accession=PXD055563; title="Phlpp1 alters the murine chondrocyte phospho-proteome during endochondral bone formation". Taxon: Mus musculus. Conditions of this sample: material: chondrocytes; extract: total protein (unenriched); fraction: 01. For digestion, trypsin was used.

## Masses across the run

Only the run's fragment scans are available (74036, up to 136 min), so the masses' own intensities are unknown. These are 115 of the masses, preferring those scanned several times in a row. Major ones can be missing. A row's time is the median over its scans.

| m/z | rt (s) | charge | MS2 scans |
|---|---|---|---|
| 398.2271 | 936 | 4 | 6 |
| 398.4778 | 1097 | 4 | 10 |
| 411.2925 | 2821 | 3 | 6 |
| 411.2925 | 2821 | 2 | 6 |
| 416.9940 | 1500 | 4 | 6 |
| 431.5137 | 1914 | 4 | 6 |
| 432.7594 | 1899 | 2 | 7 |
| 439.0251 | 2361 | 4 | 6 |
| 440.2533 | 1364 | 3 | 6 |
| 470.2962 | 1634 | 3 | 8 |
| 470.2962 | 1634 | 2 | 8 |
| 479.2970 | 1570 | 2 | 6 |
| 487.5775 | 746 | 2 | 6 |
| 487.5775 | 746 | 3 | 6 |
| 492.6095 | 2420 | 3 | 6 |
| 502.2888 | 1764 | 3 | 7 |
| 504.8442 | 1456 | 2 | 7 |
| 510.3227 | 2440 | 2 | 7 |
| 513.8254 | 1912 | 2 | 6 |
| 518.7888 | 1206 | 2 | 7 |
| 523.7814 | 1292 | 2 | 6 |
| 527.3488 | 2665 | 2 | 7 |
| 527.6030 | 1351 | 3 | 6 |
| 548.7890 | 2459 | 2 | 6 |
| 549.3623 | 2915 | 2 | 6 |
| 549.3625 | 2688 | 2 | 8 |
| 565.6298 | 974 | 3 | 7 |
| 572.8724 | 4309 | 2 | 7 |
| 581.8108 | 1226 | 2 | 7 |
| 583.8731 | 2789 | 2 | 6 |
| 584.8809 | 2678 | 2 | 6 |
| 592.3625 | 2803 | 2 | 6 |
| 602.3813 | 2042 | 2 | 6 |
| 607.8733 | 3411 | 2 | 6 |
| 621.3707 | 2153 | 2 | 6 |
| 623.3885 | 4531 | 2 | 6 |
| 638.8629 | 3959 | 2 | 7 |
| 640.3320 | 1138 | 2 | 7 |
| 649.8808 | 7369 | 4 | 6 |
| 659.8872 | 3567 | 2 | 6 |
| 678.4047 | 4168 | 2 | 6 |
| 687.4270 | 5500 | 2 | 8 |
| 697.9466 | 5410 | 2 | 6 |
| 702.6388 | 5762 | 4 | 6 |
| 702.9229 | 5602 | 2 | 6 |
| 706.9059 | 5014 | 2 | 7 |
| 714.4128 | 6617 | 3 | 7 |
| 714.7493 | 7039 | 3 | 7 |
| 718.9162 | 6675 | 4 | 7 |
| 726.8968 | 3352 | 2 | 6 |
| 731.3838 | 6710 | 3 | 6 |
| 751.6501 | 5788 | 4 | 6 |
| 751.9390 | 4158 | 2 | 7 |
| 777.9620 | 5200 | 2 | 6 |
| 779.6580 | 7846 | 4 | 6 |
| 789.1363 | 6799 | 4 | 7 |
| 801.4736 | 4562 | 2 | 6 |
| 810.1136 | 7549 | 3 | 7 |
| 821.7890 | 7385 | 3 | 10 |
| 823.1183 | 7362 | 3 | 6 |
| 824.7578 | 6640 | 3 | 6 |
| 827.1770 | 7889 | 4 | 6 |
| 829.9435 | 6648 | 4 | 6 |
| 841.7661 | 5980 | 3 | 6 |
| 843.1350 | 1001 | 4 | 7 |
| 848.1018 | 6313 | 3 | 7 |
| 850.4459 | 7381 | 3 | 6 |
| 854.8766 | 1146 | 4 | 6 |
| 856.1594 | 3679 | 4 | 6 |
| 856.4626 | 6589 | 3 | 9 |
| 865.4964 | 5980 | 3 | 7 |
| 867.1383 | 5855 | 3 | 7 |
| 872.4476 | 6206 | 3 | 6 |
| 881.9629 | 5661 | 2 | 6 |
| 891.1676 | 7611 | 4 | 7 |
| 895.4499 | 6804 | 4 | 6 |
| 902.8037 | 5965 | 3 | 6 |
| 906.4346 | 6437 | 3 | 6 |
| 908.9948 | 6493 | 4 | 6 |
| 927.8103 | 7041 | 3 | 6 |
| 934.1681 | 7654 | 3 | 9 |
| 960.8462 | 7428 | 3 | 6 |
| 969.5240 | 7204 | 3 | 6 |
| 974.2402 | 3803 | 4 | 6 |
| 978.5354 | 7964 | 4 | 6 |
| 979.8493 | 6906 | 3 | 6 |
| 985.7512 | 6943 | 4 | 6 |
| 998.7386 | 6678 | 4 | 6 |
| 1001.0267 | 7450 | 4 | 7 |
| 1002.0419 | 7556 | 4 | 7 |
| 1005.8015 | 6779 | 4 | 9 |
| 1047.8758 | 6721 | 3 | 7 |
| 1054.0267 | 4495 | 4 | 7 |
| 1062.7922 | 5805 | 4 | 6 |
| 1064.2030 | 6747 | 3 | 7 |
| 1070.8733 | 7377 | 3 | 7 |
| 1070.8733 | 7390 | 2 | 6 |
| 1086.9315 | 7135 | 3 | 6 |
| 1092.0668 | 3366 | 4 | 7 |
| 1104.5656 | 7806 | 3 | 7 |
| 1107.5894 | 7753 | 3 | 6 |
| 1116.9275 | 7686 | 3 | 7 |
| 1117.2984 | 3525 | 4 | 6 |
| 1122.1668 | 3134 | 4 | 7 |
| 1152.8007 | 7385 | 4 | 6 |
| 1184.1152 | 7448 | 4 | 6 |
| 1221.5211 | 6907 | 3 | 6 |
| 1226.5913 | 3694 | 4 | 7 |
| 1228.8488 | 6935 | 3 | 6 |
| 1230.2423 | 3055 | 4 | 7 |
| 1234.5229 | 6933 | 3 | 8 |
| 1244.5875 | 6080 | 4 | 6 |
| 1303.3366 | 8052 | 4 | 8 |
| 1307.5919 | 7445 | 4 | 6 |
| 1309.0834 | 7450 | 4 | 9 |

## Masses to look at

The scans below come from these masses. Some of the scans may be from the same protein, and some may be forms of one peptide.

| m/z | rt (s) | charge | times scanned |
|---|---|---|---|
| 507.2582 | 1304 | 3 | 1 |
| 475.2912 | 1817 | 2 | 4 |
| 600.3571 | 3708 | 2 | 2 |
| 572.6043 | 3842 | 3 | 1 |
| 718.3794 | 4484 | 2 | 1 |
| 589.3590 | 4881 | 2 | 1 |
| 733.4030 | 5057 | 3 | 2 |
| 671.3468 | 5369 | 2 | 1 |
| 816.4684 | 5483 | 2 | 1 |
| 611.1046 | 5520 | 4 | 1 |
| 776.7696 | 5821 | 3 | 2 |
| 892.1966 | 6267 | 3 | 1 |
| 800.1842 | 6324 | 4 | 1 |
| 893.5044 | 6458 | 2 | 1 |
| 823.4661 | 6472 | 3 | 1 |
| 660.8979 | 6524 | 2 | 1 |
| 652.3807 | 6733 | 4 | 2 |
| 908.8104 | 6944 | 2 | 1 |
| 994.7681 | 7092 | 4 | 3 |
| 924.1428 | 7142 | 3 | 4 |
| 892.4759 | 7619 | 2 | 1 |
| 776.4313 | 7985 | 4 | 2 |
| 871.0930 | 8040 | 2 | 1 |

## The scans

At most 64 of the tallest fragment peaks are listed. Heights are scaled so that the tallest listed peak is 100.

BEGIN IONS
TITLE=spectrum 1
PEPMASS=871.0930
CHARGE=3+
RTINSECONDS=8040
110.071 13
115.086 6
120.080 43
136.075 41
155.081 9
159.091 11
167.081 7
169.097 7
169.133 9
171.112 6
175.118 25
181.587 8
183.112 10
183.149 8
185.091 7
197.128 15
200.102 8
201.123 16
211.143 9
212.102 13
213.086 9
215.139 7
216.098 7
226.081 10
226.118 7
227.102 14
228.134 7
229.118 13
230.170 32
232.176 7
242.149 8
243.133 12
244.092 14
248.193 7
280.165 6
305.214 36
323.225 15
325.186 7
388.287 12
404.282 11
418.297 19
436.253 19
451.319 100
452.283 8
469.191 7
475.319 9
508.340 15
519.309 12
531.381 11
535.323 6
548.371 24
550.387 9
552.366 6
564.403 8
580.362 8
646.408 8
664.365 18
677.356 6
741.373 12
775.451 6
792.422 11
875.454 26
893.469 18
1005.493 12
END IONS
Interpreted peaks: no assignments
First choice: none found

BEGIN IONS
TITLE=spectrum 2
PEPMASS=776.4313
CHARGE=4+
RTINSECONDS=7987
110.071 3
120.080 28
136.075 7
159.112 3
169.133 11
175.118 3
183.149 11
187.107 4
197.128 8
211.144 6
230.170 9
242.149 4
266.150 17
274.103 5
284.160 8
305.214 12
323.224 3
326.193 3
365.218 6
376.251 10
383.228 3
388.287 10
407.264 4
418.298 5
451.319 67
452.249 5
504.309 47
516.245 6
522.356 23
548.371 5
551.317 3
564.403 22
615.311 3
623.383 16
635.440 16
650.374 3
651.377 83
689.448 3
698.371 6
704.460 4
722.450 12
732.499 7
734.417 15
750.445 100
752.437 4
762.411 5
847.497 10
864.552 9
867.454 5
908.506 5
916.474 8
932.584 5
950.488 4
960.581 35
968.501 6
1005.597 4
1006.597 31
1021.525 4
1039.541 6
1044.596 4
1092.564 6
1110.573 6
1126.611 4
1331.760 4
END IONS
Interpreted peaks:
y_1 +K[TMTpro]: 451.319
b_1 +[TMTpro]-A: 376.251
b_2 +Q: 504.309
b_3 +F: 651.377
b_7: 1039.541
b_11 2+: 762.411
b_7-H2O: 1021.525
a_3: 623.383
internal C[Carbamidomethyl]IEI: 516.245
Imm-F: 120.080
tag ion: 305.214
First choice: [TMTpro]-AQFAESTQRLSERNC[Carbamidomethyl]IEIVNK[TMTpro] with an M+1 precursor
Certainty: long shot, 35%
Lower-ranked matches: [TMTpro]-AQFAESTQRLSERNC[Carbamidomethyl]IEIVN[Deamidated]K[TMTpro] [long shot, 15%]; anything else [toss-up, 50%]
The 1 Da shift has two readings: isotope or deamidation.

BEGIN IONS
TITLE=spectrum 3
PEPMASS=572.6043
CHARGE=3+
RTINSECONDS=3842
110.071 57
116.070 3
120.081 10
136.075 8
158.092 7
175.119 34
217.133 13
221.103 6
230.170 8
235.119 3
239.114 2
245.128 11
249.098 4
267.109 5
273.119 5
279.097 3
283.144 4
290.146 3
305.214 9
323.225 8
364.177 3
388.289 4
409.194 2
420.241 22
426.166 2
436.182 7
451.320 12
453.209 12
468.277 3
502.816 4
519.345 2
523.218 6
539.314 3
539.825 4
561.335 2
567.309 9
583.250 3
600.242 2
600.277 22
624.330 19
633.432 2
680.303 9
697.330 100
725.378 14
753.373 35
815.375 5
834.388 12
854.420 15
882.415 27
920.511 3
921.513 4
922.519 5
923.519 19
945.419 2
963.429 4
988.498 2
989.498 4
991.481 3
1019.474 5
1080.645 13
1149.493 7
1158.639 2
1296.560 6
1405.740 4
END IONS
Interpreted peaks:
y_1 +R: 175.119
y_2 +D: 290.146
y_3 +Y: 453.209
y_4 +F: 600.277
y_5 +P: 697.330
y_6 +H: 834.388
y_7 +E: 963.429
y_9 +GE: 1149.493
y_10 +F: 1296.560
b_1 +[TMTpro]-D: 420.241
b_2 +F: 567.309
b_3 +G: 624.330
b_4 +E: 753.373
b_5 +E: 882.415
b_6 +H: 1019.474
y_1-NH3: 158.092
y_2-NH3: 273.119
y_3-NH3: 436.182
y_4-NH3: 583.250
y_5-NH3: 680.303
y_7-H2O: 945.419
a_2: 539.314
a_4: 725.378
a_5: 854.420
a_6: 991.481
internal PF-CO: 217.133
internal HP: 235.119
internal EH-CO: 239.114
internal PF: 245.128
internal EH-H2O: 249.098
internal EH: 267.109
internal YD: 279.097
internal FYD: 426.166
internal PFYD: 523.218
Imm-H: 110.071
Imm-F: 120.081
Imm-Y: 136.075
tag ion: 305.214
First choice: [TMTpro]-DFGEEHPFYDR
Certainty: near certain, 99%

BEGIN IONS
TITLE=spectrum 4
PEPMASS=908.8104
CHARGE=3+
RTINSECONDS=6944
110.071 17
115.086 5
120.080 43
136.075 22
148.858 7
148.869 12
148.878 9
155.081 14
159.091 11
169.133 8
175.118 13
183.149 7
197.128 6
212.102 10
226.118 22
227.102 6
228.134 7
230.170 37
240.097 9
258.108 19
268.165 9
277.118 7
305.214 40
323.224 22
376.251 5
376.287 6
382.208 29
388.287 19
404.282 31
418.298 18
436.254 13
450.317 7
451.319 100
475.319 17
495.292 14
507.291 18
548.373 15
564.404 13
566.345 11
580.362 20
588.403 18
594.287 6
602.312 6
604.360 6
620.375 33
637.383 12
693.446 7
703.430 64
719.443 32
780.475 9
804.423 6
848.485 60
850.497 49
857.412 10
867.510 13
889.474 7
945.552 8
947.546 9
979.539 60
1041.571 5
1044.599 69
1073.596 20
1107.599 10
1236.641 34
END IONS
Interpreted peaks:
y_1 +K[TMTpro]: 451.319
y_2 +E: 580.362
y_3 +L: 693.446
y_4 +S: 780.475
y_5 +S: 867.510
y_7 +SS: 1041.571
b_1 +[TMTpro]-V: 404.282
b_2 +A: 475.319
b_3 +L: 588.403
b_4 +D: 703.430
b_5 +F: 850.497
b_6 +E: 979.539
a_1: 376.287
Imm-F: 120.080
tag ion: 305.214
First choice: [TMTpro]-VALDFENEM[Oxidation]ATAASSSSLEK[TMTpro]
Certainty: very likely, 90%

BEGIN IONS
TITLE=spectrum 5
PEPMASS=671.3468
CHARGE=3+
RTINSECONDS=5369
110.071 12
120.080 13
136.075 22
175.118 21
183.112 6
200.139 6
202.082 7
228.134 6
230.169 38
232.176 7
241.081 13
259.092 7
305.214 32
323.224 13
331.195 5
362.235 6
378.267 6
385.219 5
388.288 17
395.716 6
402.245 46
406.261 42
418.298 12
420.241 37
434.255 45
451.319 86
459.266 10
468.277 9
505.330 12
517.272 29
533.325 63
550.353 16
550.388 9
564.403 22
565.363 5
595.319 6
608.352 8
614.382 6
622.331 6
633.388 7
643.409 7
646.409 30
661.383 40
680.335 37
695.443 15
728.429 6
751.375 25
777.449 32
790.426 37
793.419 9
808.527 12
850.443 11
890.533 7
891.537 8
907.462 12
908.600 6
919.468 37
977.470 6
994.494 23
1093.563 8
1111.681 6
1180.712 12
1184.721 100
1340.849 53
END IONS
Interpreted peaks:
y_1 +R: 175.118
y_3 +NI: 402.245
y_4 +N[Deamidated]: 517.272
y_5 +Y: 680.335
y_6 +L: 793.419
y_7 +N: 907.462
y_8 +S: 994.494
y_9 +V: 1093.563
b_1 +[TMTpro]-D: 420.241
b_2 +L: 533.325
b_3 +Q: 661.383
b_4 +E: 790.426
b_5 +E: 919.468
y_3-NH3: 385.219
y_8-NH3: 977.470
a_2: 505.330
a_3: 633.388
Imm-Y: 136.075
tag ion: 305.214
First choice: [TMTpro]-DLQEEVSNLYN[Deamidated]NIR
Certainty: near certain, 99%

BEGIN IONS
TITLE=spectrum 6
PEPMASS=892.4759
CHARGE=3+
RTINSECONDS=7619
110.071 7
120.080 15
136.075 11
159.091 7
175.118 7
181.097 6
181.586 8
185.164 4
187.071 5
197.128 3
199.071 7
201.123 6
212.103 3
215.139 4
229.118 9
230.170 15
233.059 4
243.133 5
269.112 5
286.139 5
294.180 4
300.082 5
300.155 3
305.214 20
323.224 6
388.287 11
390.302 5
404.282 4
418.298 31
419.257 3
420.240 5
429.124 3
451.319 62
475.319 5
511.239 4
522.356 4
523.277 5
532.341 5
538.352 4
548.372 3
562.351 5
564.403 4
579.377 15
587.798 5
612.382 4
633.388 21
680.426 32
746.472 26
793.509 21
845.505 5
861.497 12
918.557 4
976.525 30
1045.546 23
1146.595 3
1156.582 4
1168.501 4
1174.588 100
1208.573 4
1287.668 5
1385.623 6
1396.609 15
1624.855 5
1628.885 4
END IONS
Interpreted peaks: no assignments
First choice: unknown

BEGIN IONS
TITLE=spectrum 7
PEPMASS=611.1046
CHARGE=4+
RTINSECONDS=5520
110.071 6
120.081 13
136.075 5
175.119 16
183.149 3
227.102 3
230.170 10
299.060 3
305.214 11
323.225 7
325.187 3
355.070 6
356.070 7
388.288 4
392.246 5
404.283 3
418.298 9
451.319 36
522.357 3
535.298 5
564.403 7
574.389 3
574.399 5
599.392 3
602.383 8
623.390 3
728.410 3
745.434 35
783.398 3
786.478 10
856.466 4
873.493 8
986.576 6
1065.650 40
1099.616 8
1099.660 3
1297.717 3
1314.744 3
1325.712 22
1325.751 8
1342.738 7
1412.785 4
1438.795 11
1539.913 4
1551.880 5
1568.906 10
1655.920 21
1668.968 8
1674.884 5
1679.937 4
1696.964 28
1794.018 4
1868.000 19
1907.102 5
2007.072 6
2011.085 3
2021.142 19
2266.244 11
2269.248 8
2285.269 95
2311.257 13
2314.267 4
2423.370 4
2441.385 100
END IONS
Interpreted peaks:
y_1 +R: 175.119
y_4 +NFV: 535.298
y_6 +PL: 745.434
y_7 +Q: 873.493
y_8 +L: 986.576
y_9 +L: 1099.660
y_11 +PE: 1325.751
y_14 +SSR: 1655.920
y_16 +PD: 1868.000
b_1 +[TMTpro]-I: 418.298
b_2 +R: 574.399
b_4 +PD: 786.478
b_9: 1342.738
b_10 2+ +L: 728.410
b_11 +L: 1568.906
b_12 +Q: 1696.964
b_13 +P: 1794.018
b_14 +L: 1907.102
b_15 +N: 2021.142
y_7-NH3: 856.466
y_17-NH3: 2007.072
b_7-NH3: 1099.616
b_9-NH3: 1325.712
b_10-NH3: 1438.795
b_11-NH3: 1551.880
b_12-NH3: 1679.937
a_9: 1314.744
a_12: 1668.968
precursor: 2441.385
internal PLN: 325.187
Imm-F: 120.081
tag ion: 305.214
First choice: [TMTpro]-IRPDSSRPELLQPLNFVR
Certainty: near certain, 99%

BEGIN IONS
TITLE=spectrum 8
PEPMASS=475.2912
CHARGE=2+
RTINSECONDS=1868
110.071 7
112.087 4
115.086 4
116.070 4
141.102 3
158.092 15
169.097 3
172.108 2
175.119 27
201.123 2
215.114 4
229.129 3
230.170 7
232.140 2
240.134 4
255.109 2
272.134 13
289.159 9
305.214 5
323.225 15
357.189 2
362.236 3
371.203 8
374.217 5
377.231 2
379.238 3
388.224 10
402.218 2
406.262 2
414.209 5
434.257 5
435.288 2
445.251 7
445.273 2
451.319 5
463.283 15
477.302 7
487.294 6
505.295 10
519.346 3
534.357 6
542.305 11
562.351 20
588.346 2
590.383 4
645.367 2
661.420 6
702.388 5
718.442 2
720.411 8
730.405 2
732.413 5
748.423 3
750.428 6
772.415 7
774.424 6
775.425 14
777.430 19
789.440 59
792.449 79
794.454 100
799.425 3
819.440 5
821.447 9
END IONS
Interpreted peaks:
y_1 +R: 175.119
y_2 +G: 232.140
y_3 +G: 289.159
y_5 +VV: 487.294
y_6 +T: 588.346
b_1 +[TMTpro]-G: 362.236
b_2 +T: 463.283
b_3 +V: 562.351
b_4 +V: 661.420
b_5 +G: 718.442
y_1-NH3: 158.092
y_2-NH3: 215.114
y_3-NH3: 272.134
y_4-NH3: 371.203
b_2-H2O: 445.273
a_2: 435.288
a_3: 534.357
Imm-R-NH3: 112.087
tag ion: 305.214
First choice: [TMTpro]-GTVVGGR
Certainty: near certain, 99%

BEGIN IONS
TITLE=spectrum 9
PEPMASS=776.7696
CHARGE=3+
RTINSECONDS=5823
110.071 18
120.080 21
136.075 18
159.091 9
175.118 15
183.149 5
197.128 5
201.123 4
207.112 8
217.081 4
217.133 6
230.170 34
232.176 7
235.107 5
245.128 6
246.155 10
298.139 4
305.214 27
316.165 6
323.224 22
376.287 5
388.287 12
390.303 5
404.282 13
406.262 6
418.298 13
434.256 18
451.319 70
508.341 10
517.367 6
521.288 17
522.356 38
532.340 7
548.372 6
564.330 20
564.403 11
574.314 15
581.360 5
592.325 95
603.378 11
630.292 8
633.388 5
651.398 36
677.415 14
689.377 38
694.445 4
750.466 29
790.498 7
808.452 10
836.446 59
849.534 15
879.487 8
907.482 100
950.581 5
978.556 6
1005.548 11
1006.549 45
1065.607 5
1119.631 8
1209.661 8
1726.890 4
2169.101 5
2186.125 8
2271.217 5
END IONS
Interpreted peaks:
y_1 +K[TMTpro]: 451.319
y_2 +A: 522.356
y_3 +E: 651.398
y_4 +V: 750.466
y_5 +V: 849.534
y_6 +T: 950.581
y_7 +N[Deamidated]: 1065.607
y_9 +GS: 1209.661
b_1 +[TMTpro]-E: 434.256
b_2 +S: 521.288
b_3 +A: 592.325
b_4 +P: 689.377
b_5 +F: 836.446
b_6 +A: 907.482
b_7 +V: 1006.549
b_8 +I: 1119.631
y_3-H2O: 633.388
b_3-H2O: 574.314
a_1: 406.262
a_3: 564.330
a_5: 808.452
a_6: 879.487
a_7: 978.556
internal TV: 201.123
internal N[Deamidated]T: 217.081
internal PF-CO: 217.133
internal PF: 245.128
internal APF: 316.165
Imm-F: 120.080
tag ion: 305.214
First choice: [TMTpro]-ESAPFAVIGSN[Deamidated]TVVEAK[TMTpro]
Certainty: near certain, 99%

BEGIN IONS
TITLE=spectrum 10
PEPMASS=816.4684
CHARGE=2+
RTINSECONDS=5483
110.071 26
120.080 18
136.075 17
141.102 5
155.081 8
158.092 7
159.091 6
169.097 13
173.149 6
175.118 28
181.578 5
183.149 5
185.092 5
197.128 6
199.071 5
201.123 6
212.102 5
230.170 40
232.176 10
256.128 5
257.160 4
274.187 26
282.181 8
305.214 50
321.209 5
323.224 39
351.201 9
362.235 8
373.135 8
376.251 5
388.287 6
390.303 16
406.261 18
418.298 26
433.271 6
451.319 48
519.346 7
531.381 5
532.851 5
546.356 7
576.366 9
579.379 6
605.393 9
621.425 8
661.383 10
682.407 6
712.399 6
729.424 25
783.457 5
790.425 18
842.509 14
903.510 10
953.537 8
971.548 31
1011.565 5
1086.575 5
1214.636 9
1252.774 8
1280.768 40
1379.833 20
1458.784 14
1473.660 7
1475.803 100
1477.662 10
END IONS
Interpreted peaks:
y_1 +R: 175.118
y_7: 729.424
y_8 +I: 842.509
y_9 +E: 971.548
y_10 +D: 1086.575
y_11 +Q: 1214.636
b_1 +[TMTpro]-I: 418.298
b_2 +Q: 546.356
b_3 +D: 661.383
b_4 +E: 790.425
b_5 +I: 903.510
y_1-NH3: 158.092
y_7-NH3: 712.399
y_9-H2O: 953.537
a_1: 390.303
internal IPA: 282.181
internal QDE: 373.135
tag ion: 305.214
First choice: [TMTpro]-IQDEIPALSVSR
Certainty: near certain, 98%

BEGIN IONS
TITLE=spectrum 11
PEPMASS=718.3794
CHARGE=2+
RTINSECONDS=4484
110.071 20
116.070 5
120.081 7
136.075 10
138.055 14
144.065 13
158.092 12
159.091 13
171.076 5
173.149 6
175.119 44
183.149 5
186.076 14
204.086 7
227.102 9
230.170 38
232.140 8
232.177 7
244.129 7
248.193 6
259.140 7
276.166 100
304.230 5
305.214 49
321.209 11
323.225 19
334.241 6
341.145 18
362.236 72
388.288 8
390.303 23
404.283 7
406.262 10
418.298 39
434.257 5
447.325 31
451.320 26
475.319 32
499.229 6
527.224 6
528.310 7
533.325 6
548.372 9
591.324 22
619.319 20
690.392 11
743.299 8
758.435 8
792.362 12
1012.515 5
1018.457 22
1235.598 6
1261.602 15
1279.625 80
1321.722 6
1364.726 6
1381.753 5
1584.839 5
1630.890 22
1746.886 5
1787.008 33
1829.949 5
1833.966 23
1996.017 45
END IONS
Interpreted peaks:
y_1 +R: 175.119
y_2 +T: 276.166
y_6: 792.362
y_8 +PE: 1018.457
b_1 +[TMTpro]-L: 418.298
b_4 +PEN: 758.435
y_1-NH3: 158.092
y_2-NH3: 259.140
a_1: 390.303
internal PEN: 341.145
internal PENW: 527.224
internal PENWTD: 743.299
Imm-W: 159.091
tag ion: 305.214
First choice: [TMTpro]-LPENWTDTR
Certainty: near certain, 99%

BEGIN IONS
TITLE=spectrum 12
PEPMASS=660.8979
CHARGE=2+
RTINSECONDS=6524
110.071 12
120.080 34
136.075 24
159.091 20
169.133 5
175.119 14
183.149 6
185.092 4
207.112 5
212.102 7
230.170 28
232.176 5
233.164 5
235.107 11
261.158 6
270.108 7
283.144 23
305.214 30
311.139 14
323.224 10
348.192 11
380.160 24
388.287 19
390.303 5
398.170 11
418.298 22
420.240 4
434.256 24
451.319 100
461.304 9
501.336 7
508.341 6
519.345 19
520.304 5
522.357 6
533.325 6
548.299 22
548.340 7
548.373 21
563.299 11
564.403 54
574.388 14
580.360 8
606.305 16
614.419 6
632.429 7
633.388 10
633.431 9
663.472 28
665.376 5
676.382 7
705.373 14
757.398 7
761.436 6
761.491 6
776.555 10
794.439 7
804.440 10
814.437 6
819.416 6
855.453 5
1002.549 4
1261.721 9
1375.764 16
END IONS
Interpreted peaks:
y_1 +K[TMTpro]: 451.319
y_2 +L: 564.403
y_3 +V: 663.472
y_4 +L: 776.555
b_2 +FY: 311.139
b_3 +S: 398.170
b_6 +FLV: 757.398
b_3-H2O: 380.160
a_2: 283.144
internal SFL: 348.192
Imm-F: 120.080
Imm-Y: 136.075
tag ion: 305.214
First choice: FYSFLVLK[TMTpro]
Certainty: near certain, 99%

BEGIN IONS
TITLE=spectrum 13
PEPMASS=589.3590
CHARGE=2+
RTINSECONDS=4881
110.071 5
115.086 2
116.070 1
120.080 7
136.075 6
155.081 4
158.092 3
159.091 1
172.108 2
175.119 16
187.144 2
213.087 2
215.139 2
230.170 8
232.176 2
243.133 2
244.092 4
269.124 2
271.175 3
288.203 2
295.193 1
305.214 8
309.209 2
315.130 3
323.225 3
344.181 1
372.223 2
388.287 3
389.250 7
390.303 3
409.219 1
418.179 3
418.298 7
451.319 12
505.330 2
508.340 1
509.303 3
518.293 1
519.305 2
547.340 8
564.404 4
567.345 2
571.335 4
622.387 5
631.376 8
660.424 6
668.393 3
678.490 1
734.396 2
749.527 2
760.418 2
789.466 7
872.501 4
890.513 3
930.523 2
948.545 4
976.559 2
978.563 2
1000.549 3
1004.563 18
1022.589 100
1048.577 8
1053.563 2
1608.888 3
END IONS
Interpreted peaks:
y_1 +R: 175.119
y_2 +L: 288.203
y_3 +T: 389.250
y_4 +E: 518.293
y_5 +L: 631.376
y_6 +E: 760.418
b_1 +[TMTpro]-L: 418.298
b_2 +E: 547.340
b_3 +L: 660.424
b_4 +E: 789.466
b_5 +T: 890.513
y_1-NH3: 158.092
y_2-NH3: 271.175
y_3-NH3: 372.223
b_5-H2O: 872.501
a_1: 390.303
internal LET: 344.181
tag ion: 305.214
First choice: [TMTpro]-LELETLR
Certainty: near certain, 99%

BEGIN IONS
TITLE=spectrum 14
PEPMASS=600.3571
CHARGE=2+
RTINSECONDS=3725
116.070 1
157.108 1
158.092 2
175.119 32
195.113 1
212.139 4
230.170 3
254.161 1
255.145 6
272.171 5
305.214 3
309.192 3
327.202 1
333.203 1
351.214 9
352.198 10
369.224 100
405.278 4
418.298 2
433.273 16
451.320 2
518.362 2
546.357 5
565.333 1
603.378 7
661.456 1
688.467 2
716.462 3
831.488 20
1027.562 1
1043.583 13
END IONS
Interpreted peaks:
y_1 +R: 175.119
y_2 +P: 272.171
y_3 +P: 369.224
b_1 +[TMTpro]-Q: 433.273
b_2 +I: 546.357
b_3 +G: 603.378
b_4 +I: 716.462
b_5 +D: 831.488
y_1-H2O: 157.108
y_1-NH3: 158.092
y_2-H2O: 254.161
y_2-NH3: 255.145
y_3-H2O: 351.214
y_3-NH3: 352.198
a_1: 405.278
a_2: 518.362
a_4: 688.467
internal PP: 195.113
tag ion: 305.214
First choice: [TMTpro]-QIGIDPPR
Certainty: near certain, 99%

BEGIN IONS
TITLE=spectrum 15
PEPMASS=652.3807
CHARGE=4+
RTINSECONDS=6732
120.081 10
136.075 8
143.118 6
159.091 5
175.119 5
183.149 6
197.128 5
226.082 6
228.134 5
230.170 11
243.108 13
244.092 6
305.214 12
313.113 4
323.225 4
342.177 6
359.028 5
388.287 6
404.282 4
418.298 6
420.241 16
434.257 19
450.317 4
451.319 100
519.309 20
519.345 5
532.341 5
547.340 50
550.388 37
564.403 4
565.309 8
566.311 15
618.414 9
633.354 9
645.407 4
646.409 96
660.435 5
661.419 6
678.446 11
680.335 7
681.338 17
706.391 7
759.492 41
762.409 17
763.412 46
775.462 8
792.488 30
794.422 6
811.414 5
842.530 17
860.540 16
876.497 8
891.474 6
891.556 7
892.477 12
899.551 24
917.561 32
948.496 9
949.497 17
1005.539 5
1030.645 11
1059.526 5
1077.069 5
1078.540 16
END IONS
Interpreted peaks:
y_1 +K[TMTpro]: 451.319
y_2 +V: 550.388
y_3 +Q: 678.446
y_4 +N: 792.488
y_5 +V: 891.556
b_1 +[TMTpro]-E: 434.257
b_2 +L: 547.340
b_3 +V: 646.409
b_4 +L: 759.492
b_5 +T: 860.540
b_6 +G: 917.561
b_7 +L: 1030.645
y_3-H2O: 660.435
y_3-NH3: 661.419
y_4-NH3: 775.462
b_5-H2O: 842.530
b_6-H2O: 899.551
a_2: 519.345
a_3: 618.414
internal LN: 228.134
internal NQ: 243.108
internal QD: 244.092
internal NQV: 342.177
tag ion: 305.214
First choice: [TMTpro]-ELVLTGLQDSLNQVNQVK[TMTpro]
Certainty: near certain, 99%

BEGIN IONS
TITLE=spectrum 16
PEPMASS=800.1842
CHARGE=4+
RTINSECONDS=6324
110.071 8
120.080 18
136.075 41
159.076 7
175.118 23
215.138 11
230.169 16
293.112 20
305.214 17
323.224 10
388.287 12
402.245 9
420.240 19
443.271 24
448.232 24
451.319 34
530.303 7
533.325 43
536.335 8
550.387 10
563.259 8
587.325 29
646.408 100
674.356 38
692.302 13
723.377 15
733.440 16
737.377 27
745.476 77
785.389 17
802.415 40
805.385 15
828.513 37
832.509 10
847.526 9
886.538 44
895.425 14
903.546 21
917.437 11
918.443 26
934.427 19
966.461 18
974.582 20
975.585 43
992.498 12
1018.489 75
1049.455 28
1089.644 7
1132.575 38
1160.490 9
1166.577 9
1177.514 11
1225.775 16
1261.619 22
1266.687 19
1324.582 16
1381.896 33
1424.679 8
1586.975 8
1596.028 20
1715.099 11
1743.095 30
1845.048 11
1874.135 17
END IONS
Interpreted peaks:
y_1 +R: 175.118
y_3 +C[Carbamidomethyl]L: 448.232
y_4 +D: 563.259
y_5 +E: 692.302
y_6 +I: 805.385
y_7 +E: 934.427
y_8 +D: 1049.455
y_9 +Q: 1177.514
y_10 +F: 1324.582
b_4: 1381.896
b_6 +IT: 1596.028
b_7 +F: 1743.095
b_8 +M: 1874.135
y_9-NH3: 1160.490
a_7: 1715.099
Imm-F: 120.080
tag ion: 305.214
First choice: [TMTpro]-K[TMTpro]K[TMTpro]PDITFMFQDEIEDC[Carbamidomethyl]LR
Certainty: near certain, 99%
Likely interfering peptide: [TMTpro]-DLLVTGAYEITDQSGGAGGLR, 3+, precursor 799.76. Ions: y_4 402.245, y_6 530.303, b_2 533.325, y_7 587.325, b_3 646.408, y_8 674.356, b_4 745.476, y_9 802.415, b_6 903.546, y_10 917.437, b_7 974.582, y_11 1018.489, b_9 1266.687

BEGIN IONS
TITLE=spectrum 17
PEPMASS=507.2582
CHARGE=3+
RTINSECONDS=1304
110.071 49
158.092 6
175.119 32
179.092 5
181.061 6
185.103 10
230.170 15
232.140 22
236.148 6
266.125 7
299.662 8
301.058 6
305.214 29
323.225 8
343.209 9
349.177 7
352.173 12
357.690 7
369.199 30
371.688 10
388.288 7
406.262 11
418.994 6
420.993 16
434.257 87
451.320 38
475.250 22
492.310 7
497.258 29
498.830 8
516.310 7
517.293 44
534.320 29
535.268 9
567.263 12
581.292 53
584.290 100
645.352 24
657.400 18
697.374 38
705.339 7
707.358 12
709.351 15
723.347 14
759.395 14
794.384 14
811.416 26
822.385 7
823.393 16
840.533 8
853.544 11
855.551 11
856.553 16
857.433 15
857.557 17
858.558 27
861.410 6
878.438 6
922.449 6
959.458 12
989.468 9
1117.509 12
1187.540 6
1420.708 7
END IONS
Interpreted peaks:
y_1 +R: 175.119
y_2 +G: 232.140
y_3 +H: 369.199
y_3 2+: 185.103
y_4 +Q: 497.258
y_5 +S: 584.290
y_6 +L: 697.374
y_7 +N: 811.416
b_1 +[TMTpro]-E: 434.257
b_2 +M[Oxidation]: 581.292
b_3 +Q: 709.351
b_4 +N: 823.393
y_1-NH3: 158.092
y_3-NH3: 352.173
y_5-NH3: 567.263
y_7-NH3: 794.384
y_8-NH3: 922.449
b_2-CH4SO: 517.293
b_3-CH4SO: 645.352
b_4-CH4SO: 759.395
a_1: 406.262
internal QH: 266.125
Imm-H: 110.071
tag ion: 305.214
First choice: [TMTpro]-EM[Oxidation]QNLSQHGR
Certainty: near certain, 99%

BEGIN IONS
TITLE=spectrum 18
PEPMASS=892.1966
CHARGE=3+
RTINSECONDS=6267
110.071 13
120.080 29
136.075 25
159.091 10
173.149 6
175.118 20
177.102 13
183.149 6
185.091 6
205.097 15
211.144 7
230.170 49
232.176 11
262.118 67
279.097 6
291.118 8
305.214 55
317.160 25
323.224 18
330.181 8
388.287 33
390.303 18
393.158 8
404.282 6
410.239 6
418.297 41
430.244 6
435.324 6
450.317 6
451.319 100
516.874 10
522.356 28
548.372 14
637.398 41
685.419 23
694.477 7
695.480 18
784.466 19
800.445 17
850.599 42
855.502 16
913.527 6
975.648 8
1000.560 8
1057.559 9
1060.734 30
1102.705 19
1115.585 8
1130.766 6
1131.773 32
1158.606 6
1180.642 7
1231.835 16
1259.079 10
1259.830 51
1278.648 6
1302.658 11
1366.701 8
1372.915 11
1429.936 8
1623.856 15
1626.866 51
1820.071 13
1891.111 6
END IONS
Interpreted peaks:
y_1 +K[TMTpro]: 451.319
y_2 +W: 637.398
y_3 +F: 784.466
y_4 +A: 855.502
y_6 +SD: 1057.559
y_7 +T: 1158.606
y_9 +GS: 1302.658
b_1 +[TMTpro]-L: 418.297
b_2 +K[TMTpro]: 850.599
b_4 +PL: 1060.734
b_5 +A: 1131.773
b_6 +Q: 1259.830
b_7 +I: 1372.915
b_8 +G: 1429.936
b_12: 1820.071
b_13 +A: 1891.111
b_4-NH3 2+: 522.356
a_1: 390.303
a_6: 1231.835
internal PL-CO: 183.149
internal PL: 211.144
internal PLAQ: 410.239
Imm-F: 120.080
Imm-W: 159.091
tag ion: 305.214
First choice: [TMTpro]-LK[TMTpro]PLAQIGSTSDAFWK[TMTpro]
Certainty: near certain, 99%

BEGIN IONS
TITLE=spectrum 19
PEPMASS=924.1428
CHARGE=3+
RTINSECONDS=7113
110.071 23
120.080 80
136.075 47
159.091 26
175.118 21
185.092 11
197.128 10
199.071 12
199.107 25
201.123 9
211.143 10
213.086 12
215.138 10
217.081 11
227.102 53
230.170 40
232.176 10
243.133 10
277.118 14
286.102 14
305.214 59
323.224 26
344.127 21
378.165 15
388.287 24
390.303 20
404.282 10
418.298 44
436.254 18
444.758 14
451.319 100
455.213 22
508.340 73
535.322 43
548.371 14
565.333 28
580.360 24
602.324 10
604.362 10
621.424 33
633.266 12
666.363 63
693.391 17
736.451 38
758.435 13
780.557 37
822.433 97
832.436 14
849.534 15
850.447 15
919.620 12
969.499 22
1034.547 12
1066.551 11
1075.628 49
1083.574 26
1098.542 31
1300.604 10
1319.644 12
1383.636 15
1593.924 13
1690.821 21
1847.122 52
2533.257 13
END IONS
Interpreted peaks:
y_1 +K[TMTpro]: 451.319
y_2 +G: 508.340
y_3 +L: 621.424
y_4 +D: 736.451
y_5 +I: 849.534
y_7 +PE: 1075.628
b_1 +[TMTpro]-I: 418.298
b_2 +M[Oxidation]: 565.333
b_3 +Q: 693.391
b_4 +E: 822.433
b_5 +F: 969.499
b_6 +E: 1098.542
b_8 +SD: 1300.604
b_4-CH4SO: 758.435
b_6-CH4SO: 1034.547
b_9-H2O: 1383.636
a_1: 390.303
internal ES-H2O: 199.071
internal PE-CO: 199.107
internal EI-CO: 215.138
internal ES: 217.081
internal PE: 227.102
internal EI: 243.133
internal EF: 277.118
internal PEID: 455.213
Imm-F: 120.080
tag ion: 305.214
First choice: [TMTpro]-IM[Oxidation]QEFESDTFFPEIDLGK[TMTpro]
Certainty: near certain, 99%

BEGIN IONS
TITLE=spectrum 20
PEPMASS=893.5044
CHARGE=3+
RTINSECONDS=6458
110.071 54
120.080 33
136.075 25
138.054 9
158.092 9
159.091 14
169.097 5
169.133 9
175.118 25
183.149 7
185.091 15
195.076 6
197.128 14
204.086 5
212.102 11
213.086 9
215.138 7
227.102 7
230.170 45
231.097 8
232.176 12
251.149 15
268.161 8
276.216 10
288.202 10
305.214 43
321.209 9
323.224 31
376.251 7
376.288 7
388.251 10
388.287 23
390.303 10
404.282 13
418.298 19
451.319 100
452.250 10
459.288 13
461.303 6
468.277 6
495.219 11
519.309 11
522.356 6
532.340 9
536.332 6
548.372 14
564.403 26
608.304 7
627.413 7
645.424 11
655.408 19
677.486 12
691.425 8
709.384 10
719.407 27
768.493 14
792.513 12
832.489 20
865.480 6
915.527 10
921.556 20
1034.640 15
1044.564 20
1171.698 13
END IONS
Interpreted peaks:
y_1 +K[TMTpro]: 451.319
y_2 +I: 564.403
y_3 +I: 677.486
y_4 +D: 792.513
y_5 +E: 921.556
y_6 +L: 1034.640
y_7 +H: 1171.698
b_1 +[TMTpro]-M[Oxidation]: 452.250
b_4 +APV: 719.407
b_5 +I: 832.489
y_4-NH3 2+: 388.251
b_2-CH4SO: 459.288
b_4-CH4SO: 655.408
b_5-CH4SO: 768.493
b_6-H2O: 915.527
b_7-H2O: 1044.564
internal HLED: 495.219
Imm-H: 110.071
tag ion: 305.214
First choice: [TMTpro]-M[Oxidation]APVITEETTLHLEDIIK[TMTpro] with an M+1 precursor
Certainty: very likely, 95%

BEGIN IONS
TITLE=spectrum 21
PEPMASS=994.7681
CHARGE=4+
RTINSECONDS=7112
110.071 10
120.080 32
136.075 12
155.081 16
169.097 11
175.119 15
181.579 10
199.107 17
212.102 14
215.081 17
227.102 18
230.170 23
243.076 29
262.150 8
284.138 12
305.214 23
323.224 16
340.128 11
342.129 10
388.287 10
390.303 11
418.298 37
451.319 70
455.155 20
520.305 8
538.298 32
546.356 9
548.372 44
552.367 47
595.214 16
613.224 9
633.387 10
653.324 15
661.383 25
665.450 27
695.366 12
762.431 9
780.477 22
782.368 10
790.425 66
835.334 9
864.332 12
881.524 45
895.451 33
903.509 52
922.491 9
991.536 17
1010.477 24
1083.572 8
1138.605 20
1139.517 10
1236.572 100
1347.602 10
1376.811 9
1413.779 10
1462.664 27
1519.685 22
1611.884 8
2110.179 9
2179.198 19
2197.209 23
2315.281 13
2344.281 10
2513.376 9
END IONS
Compared with scan 10, the neutral mass is about 2344.12 Da heavier. The peaks in common include that scan's b_1, b_2, b_3, b_4, b_5 and y_1.
Interpreted peaks:
y_1 +R: 175.119
y_2 +S: 262.150
y_4 +LY: 538.298
y_5 +D: 653.324
y_6 +E: 782.368
y_7 +L: 895.451
y_8 +D: 1010.477
y_9 +E: 1139.517
y_10 +P: 1236.572
y_12 +PE: 1462.664
y_13 +G: 1519.685
b_1 +[TMTpro]-I: 418.298
b_2 +Q: 546.356
b_3 +D: 661.383
b_4 +E: 790.425
b_5 +I: 903.509
b_17: 2110.179
b_18 +S: 2197.209
b_19 +F: 2344.281
y_11-H2O: 1347.602
b_18-H2O: 2179.198
a_1: 390.303
a_3: 633.387
a_4: 762.431
internal GP: 155.081
internal PA: 169.097
internal PE-CO: 199.107
internal PE: 227.102
internal PED: 342.129
Imm-F: 120.080
Imm-Y: 136.075
tag ion: 305.214
First choice: [TMTpro]-IQDEIPALSVSRPQTGLSFLGPEPEDLEDLYSR
Certainty: near certain, 99%

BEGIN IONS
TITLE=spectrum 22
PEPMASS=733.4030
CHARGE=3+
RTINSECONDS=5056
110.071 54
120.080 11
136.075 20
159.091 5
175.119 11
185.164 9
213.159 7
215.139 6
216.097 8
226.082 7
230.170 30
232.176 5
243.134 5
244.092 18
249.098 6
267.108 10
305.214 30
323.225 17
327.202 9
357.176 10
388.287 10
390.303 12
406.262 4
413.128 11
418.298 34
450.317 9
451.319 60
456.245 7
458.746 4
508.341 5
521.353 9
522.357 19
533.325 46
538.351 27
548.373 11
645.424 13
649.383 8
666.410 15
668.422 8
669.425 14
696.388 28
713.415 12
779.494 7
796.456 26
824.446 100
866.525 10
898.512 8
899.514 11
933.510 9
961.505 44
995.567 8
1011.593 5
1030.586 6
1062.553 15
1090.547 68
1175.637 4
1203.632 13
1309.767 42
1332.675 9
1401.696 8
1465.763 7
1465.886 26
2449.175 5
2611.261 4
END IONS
Interpreted peaks:
y_1 +K[TMTpro]: 451.319
y_2 +S: 538.351
y_3 +Q: 666.410
y_4 +L: 779.494
y_5 +S: 866.525
y_6 +E: 995.567
b_1 +[TMTpro]-L: 418.298
b_2 +D: 533.325
b_3 +Y: 696.388
b_4 +Q: 824.446
b_5 +H: 961.505
b_6 +E: 1090.547
b_7 +I: 1203.632
b_8 +E: 1332.675
y_3-NH3: 649.383
b_9-H2O: 1401.696
a_1: 390.303
a_4: 796.456
a_5: 933.510
a_6: 1062.553
a_7: 1175.637
internal EI-CO: 215.139
internal QS: 216.097
internal EI: 243.134
internal HE-H2O: 249.098
internal HE: 267.108
Imm-H: 110.071
Imm-Y: 136.075
tag ion: 305.214
First choice: [TMTpro]-LDYQHEIESLQSK[TMTpro]
Certainty: near certain, 99%

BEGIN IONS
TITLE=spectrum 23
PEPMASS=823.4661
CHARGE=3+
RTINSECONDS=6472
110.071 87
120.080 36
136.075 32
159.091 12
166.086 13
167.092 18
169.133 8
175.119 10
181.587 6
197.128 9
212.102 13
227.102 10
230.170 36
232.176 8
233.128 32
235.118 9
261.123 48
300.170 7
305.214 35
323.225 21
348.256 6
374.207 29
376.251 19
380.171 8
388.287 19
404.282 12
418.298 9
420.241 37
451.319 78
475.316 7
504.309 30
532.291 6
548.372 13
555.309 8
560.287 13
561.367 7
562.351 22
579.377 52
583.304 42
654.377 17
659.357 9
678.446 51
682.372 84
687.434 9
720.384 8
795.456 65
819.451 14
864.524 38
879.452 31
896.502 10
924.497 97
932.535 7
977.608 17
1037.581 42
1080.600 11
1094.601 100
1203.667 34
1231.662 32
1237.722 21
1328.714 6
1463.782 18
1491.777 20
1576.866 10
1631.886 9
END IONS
Interpreted peaks:
y_1 +K[TMTpro]: 451.319
y_2 +Q: 579.377
y_3 +V: 678.446
y_4 +W: 864.524
y_5 +L: 977.608
y_7 +PY: 1237.722
b_1 +[TMTpro]-D: 420.241
b_2 +Y: 583.304
b_3 +V: 682.372
b_4 +L: 795.456
b_5 +E: 924.497
b_6 +L: 1037.581
b_7 +G: 1094.601
b_8 +H: 1231.662
b_9 +P: 1328.714
b_10 +Y: 1491.777
y_2-H2O: 561.367
y_2-NH3: 562.351
a_2: 555.309
a_3: 654.377
a_5: 896.502
a_8: 1203.667
a_10: 1463.782
internal PY-CO: 233.128
internal HP: 235.118
internal PY: 261.123
internal LW: 300.170
internal PYL: 374.207
internal PYLW: 560.287
internal PYLWV: 659.357
Imm-H: 110.071
Imm-Y: 136.075
Imm-W: 159.091
tag ion: 305.214
First choice: [TMTpro]-DYVLELGHPYLWVQK[TMTpro]
Certainty: near certain, 99%

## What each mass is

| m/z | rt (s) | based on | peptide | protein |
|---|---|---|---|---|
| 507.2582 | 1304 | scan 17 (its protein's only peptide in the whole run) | [TMTpro]-EM[Oxidation]QNLSQHGR | Scamp1 (rests on one peptide) |
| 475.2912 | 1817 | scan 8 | [TMTpro]-GTVVGGR | Ufl1 (or a close relative) |
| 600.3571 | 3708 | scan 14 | [TMTpro]-QIGIDPPR | Psmc4 |
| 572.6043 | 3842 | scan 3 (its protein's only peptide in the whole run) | [TMTpro]-DFGEEHPFYDR | Utp25 (rests on one peptide) |
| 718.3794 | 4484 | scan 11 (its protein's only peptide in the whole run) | [TMTpro]-LPENWTDTR | Ldlrap1 (rests on one peptide) |
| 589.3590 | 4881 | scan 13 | [TMTpro]-LELETLR | Clip1 |
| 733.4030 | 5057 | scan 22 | [TMTpro]-LDYQHEIESLQSK[TMTpro] | Clip1 |
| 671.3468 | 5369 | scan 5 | [TMTpro]-DLQEEVSNLYN[Deamidated]NIR | Ufl1 |
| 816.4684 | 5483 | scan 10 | [TMTpro]-IQDEIPALSVSR | Psmc4 |
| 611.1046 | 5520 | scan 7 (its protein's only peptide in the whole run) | [TMTpro]-IRPDSSRPELLQPLNFVR | Glt8d2 (rests on one peptide) |
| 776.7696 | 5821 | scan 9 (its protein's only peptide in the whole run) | [TMTpro]-ESAPFAVIGSN[Deamidated]TVVEAK[TMTpro] | Septin5 (rests on one peptide) |
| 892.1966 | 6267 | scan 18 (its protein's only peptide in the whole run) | [TMTpro]-LK[TMTpro]PLAQIGSTSDAFWK[TMTpro] | Ashwin (Q922M7) (rests on one peptide) |
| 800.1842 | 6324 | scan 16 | [TMTpro]-K[TMTpro]K[TMTpro]PDITFMFQDEIEDC[Carbamidomethyl]LR | Ufl1 |
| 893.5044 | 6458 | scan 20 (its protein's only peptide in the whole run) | [TMTpro]-M[Oxidation]APVITEETTLHLEDIIK[TMTpro] with an M+1 precursor | Mphosph10 (rests on one peptide) |
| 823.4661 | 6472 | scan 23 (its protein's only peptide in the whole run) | [TMTpro]-DYVLELGHPYLWVQK[TMTpro] | Thoc5 (rests on one peptide) |
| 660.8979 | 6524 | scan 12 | FYSFLVLK[TMTpro] | Rad21 |
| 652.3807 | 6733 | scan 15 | [TMTpro]-ELVLTGLQDSLNQVNQVK[TMTpro] | Clip1 |
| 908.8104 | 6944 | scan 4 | [TMTpro]-VALDFENEM[Oxidation]ATAASSSSLEK[TMTpro] | Acta1 (or a close relative) |
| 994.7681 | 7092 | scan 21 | [TMTpro]-IQDEIPALSVSRPQTGLSFLGPEPEDLEDLYSR | Psmc4 |
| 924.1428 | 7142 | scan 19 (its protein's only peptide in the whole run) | [TMTpro]-IM[Oxidation]QEFESDTFFPEIDLGK[TMTpro] | Dhfr (rests on one peptide) |
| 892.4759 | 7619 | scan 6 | unknown | - |
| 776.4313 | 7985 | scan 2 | [TMTpro]-AQFAESTQRLSERNC[Carbamidomethyl]IEIVNK[TMTpro] with an M+1 precursor (only a guess) | Ufl1, if the peptide is right |
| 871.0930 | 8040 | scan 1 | unknown | - |

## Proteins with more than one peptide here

- Scans 5, 8 and 16: 3 peptides of E3 UFM1-protein ligase 1 (Ufl1, Q8CCJ3). These scans cover residues 232-238, 470-487 and 538-551 of its 793 residues. 1 of the peptides could also come from a close relative. Scan 2 may belong here too.
- Scans 10, 14 and 21: 3 peptides of 26S proteasome regulatory subunit 6B (Psmc4, P54775). These scans cover residues 11-43 and 193-200 of its 418 residues.
- Scans 13, 15 and 22: 3 peptides of CAP-Gly domain-containing linker protein 1 (Clip1, Q922J3). These scans cover residues 621-633, 741-747 and 782-799 of its 1391 residues.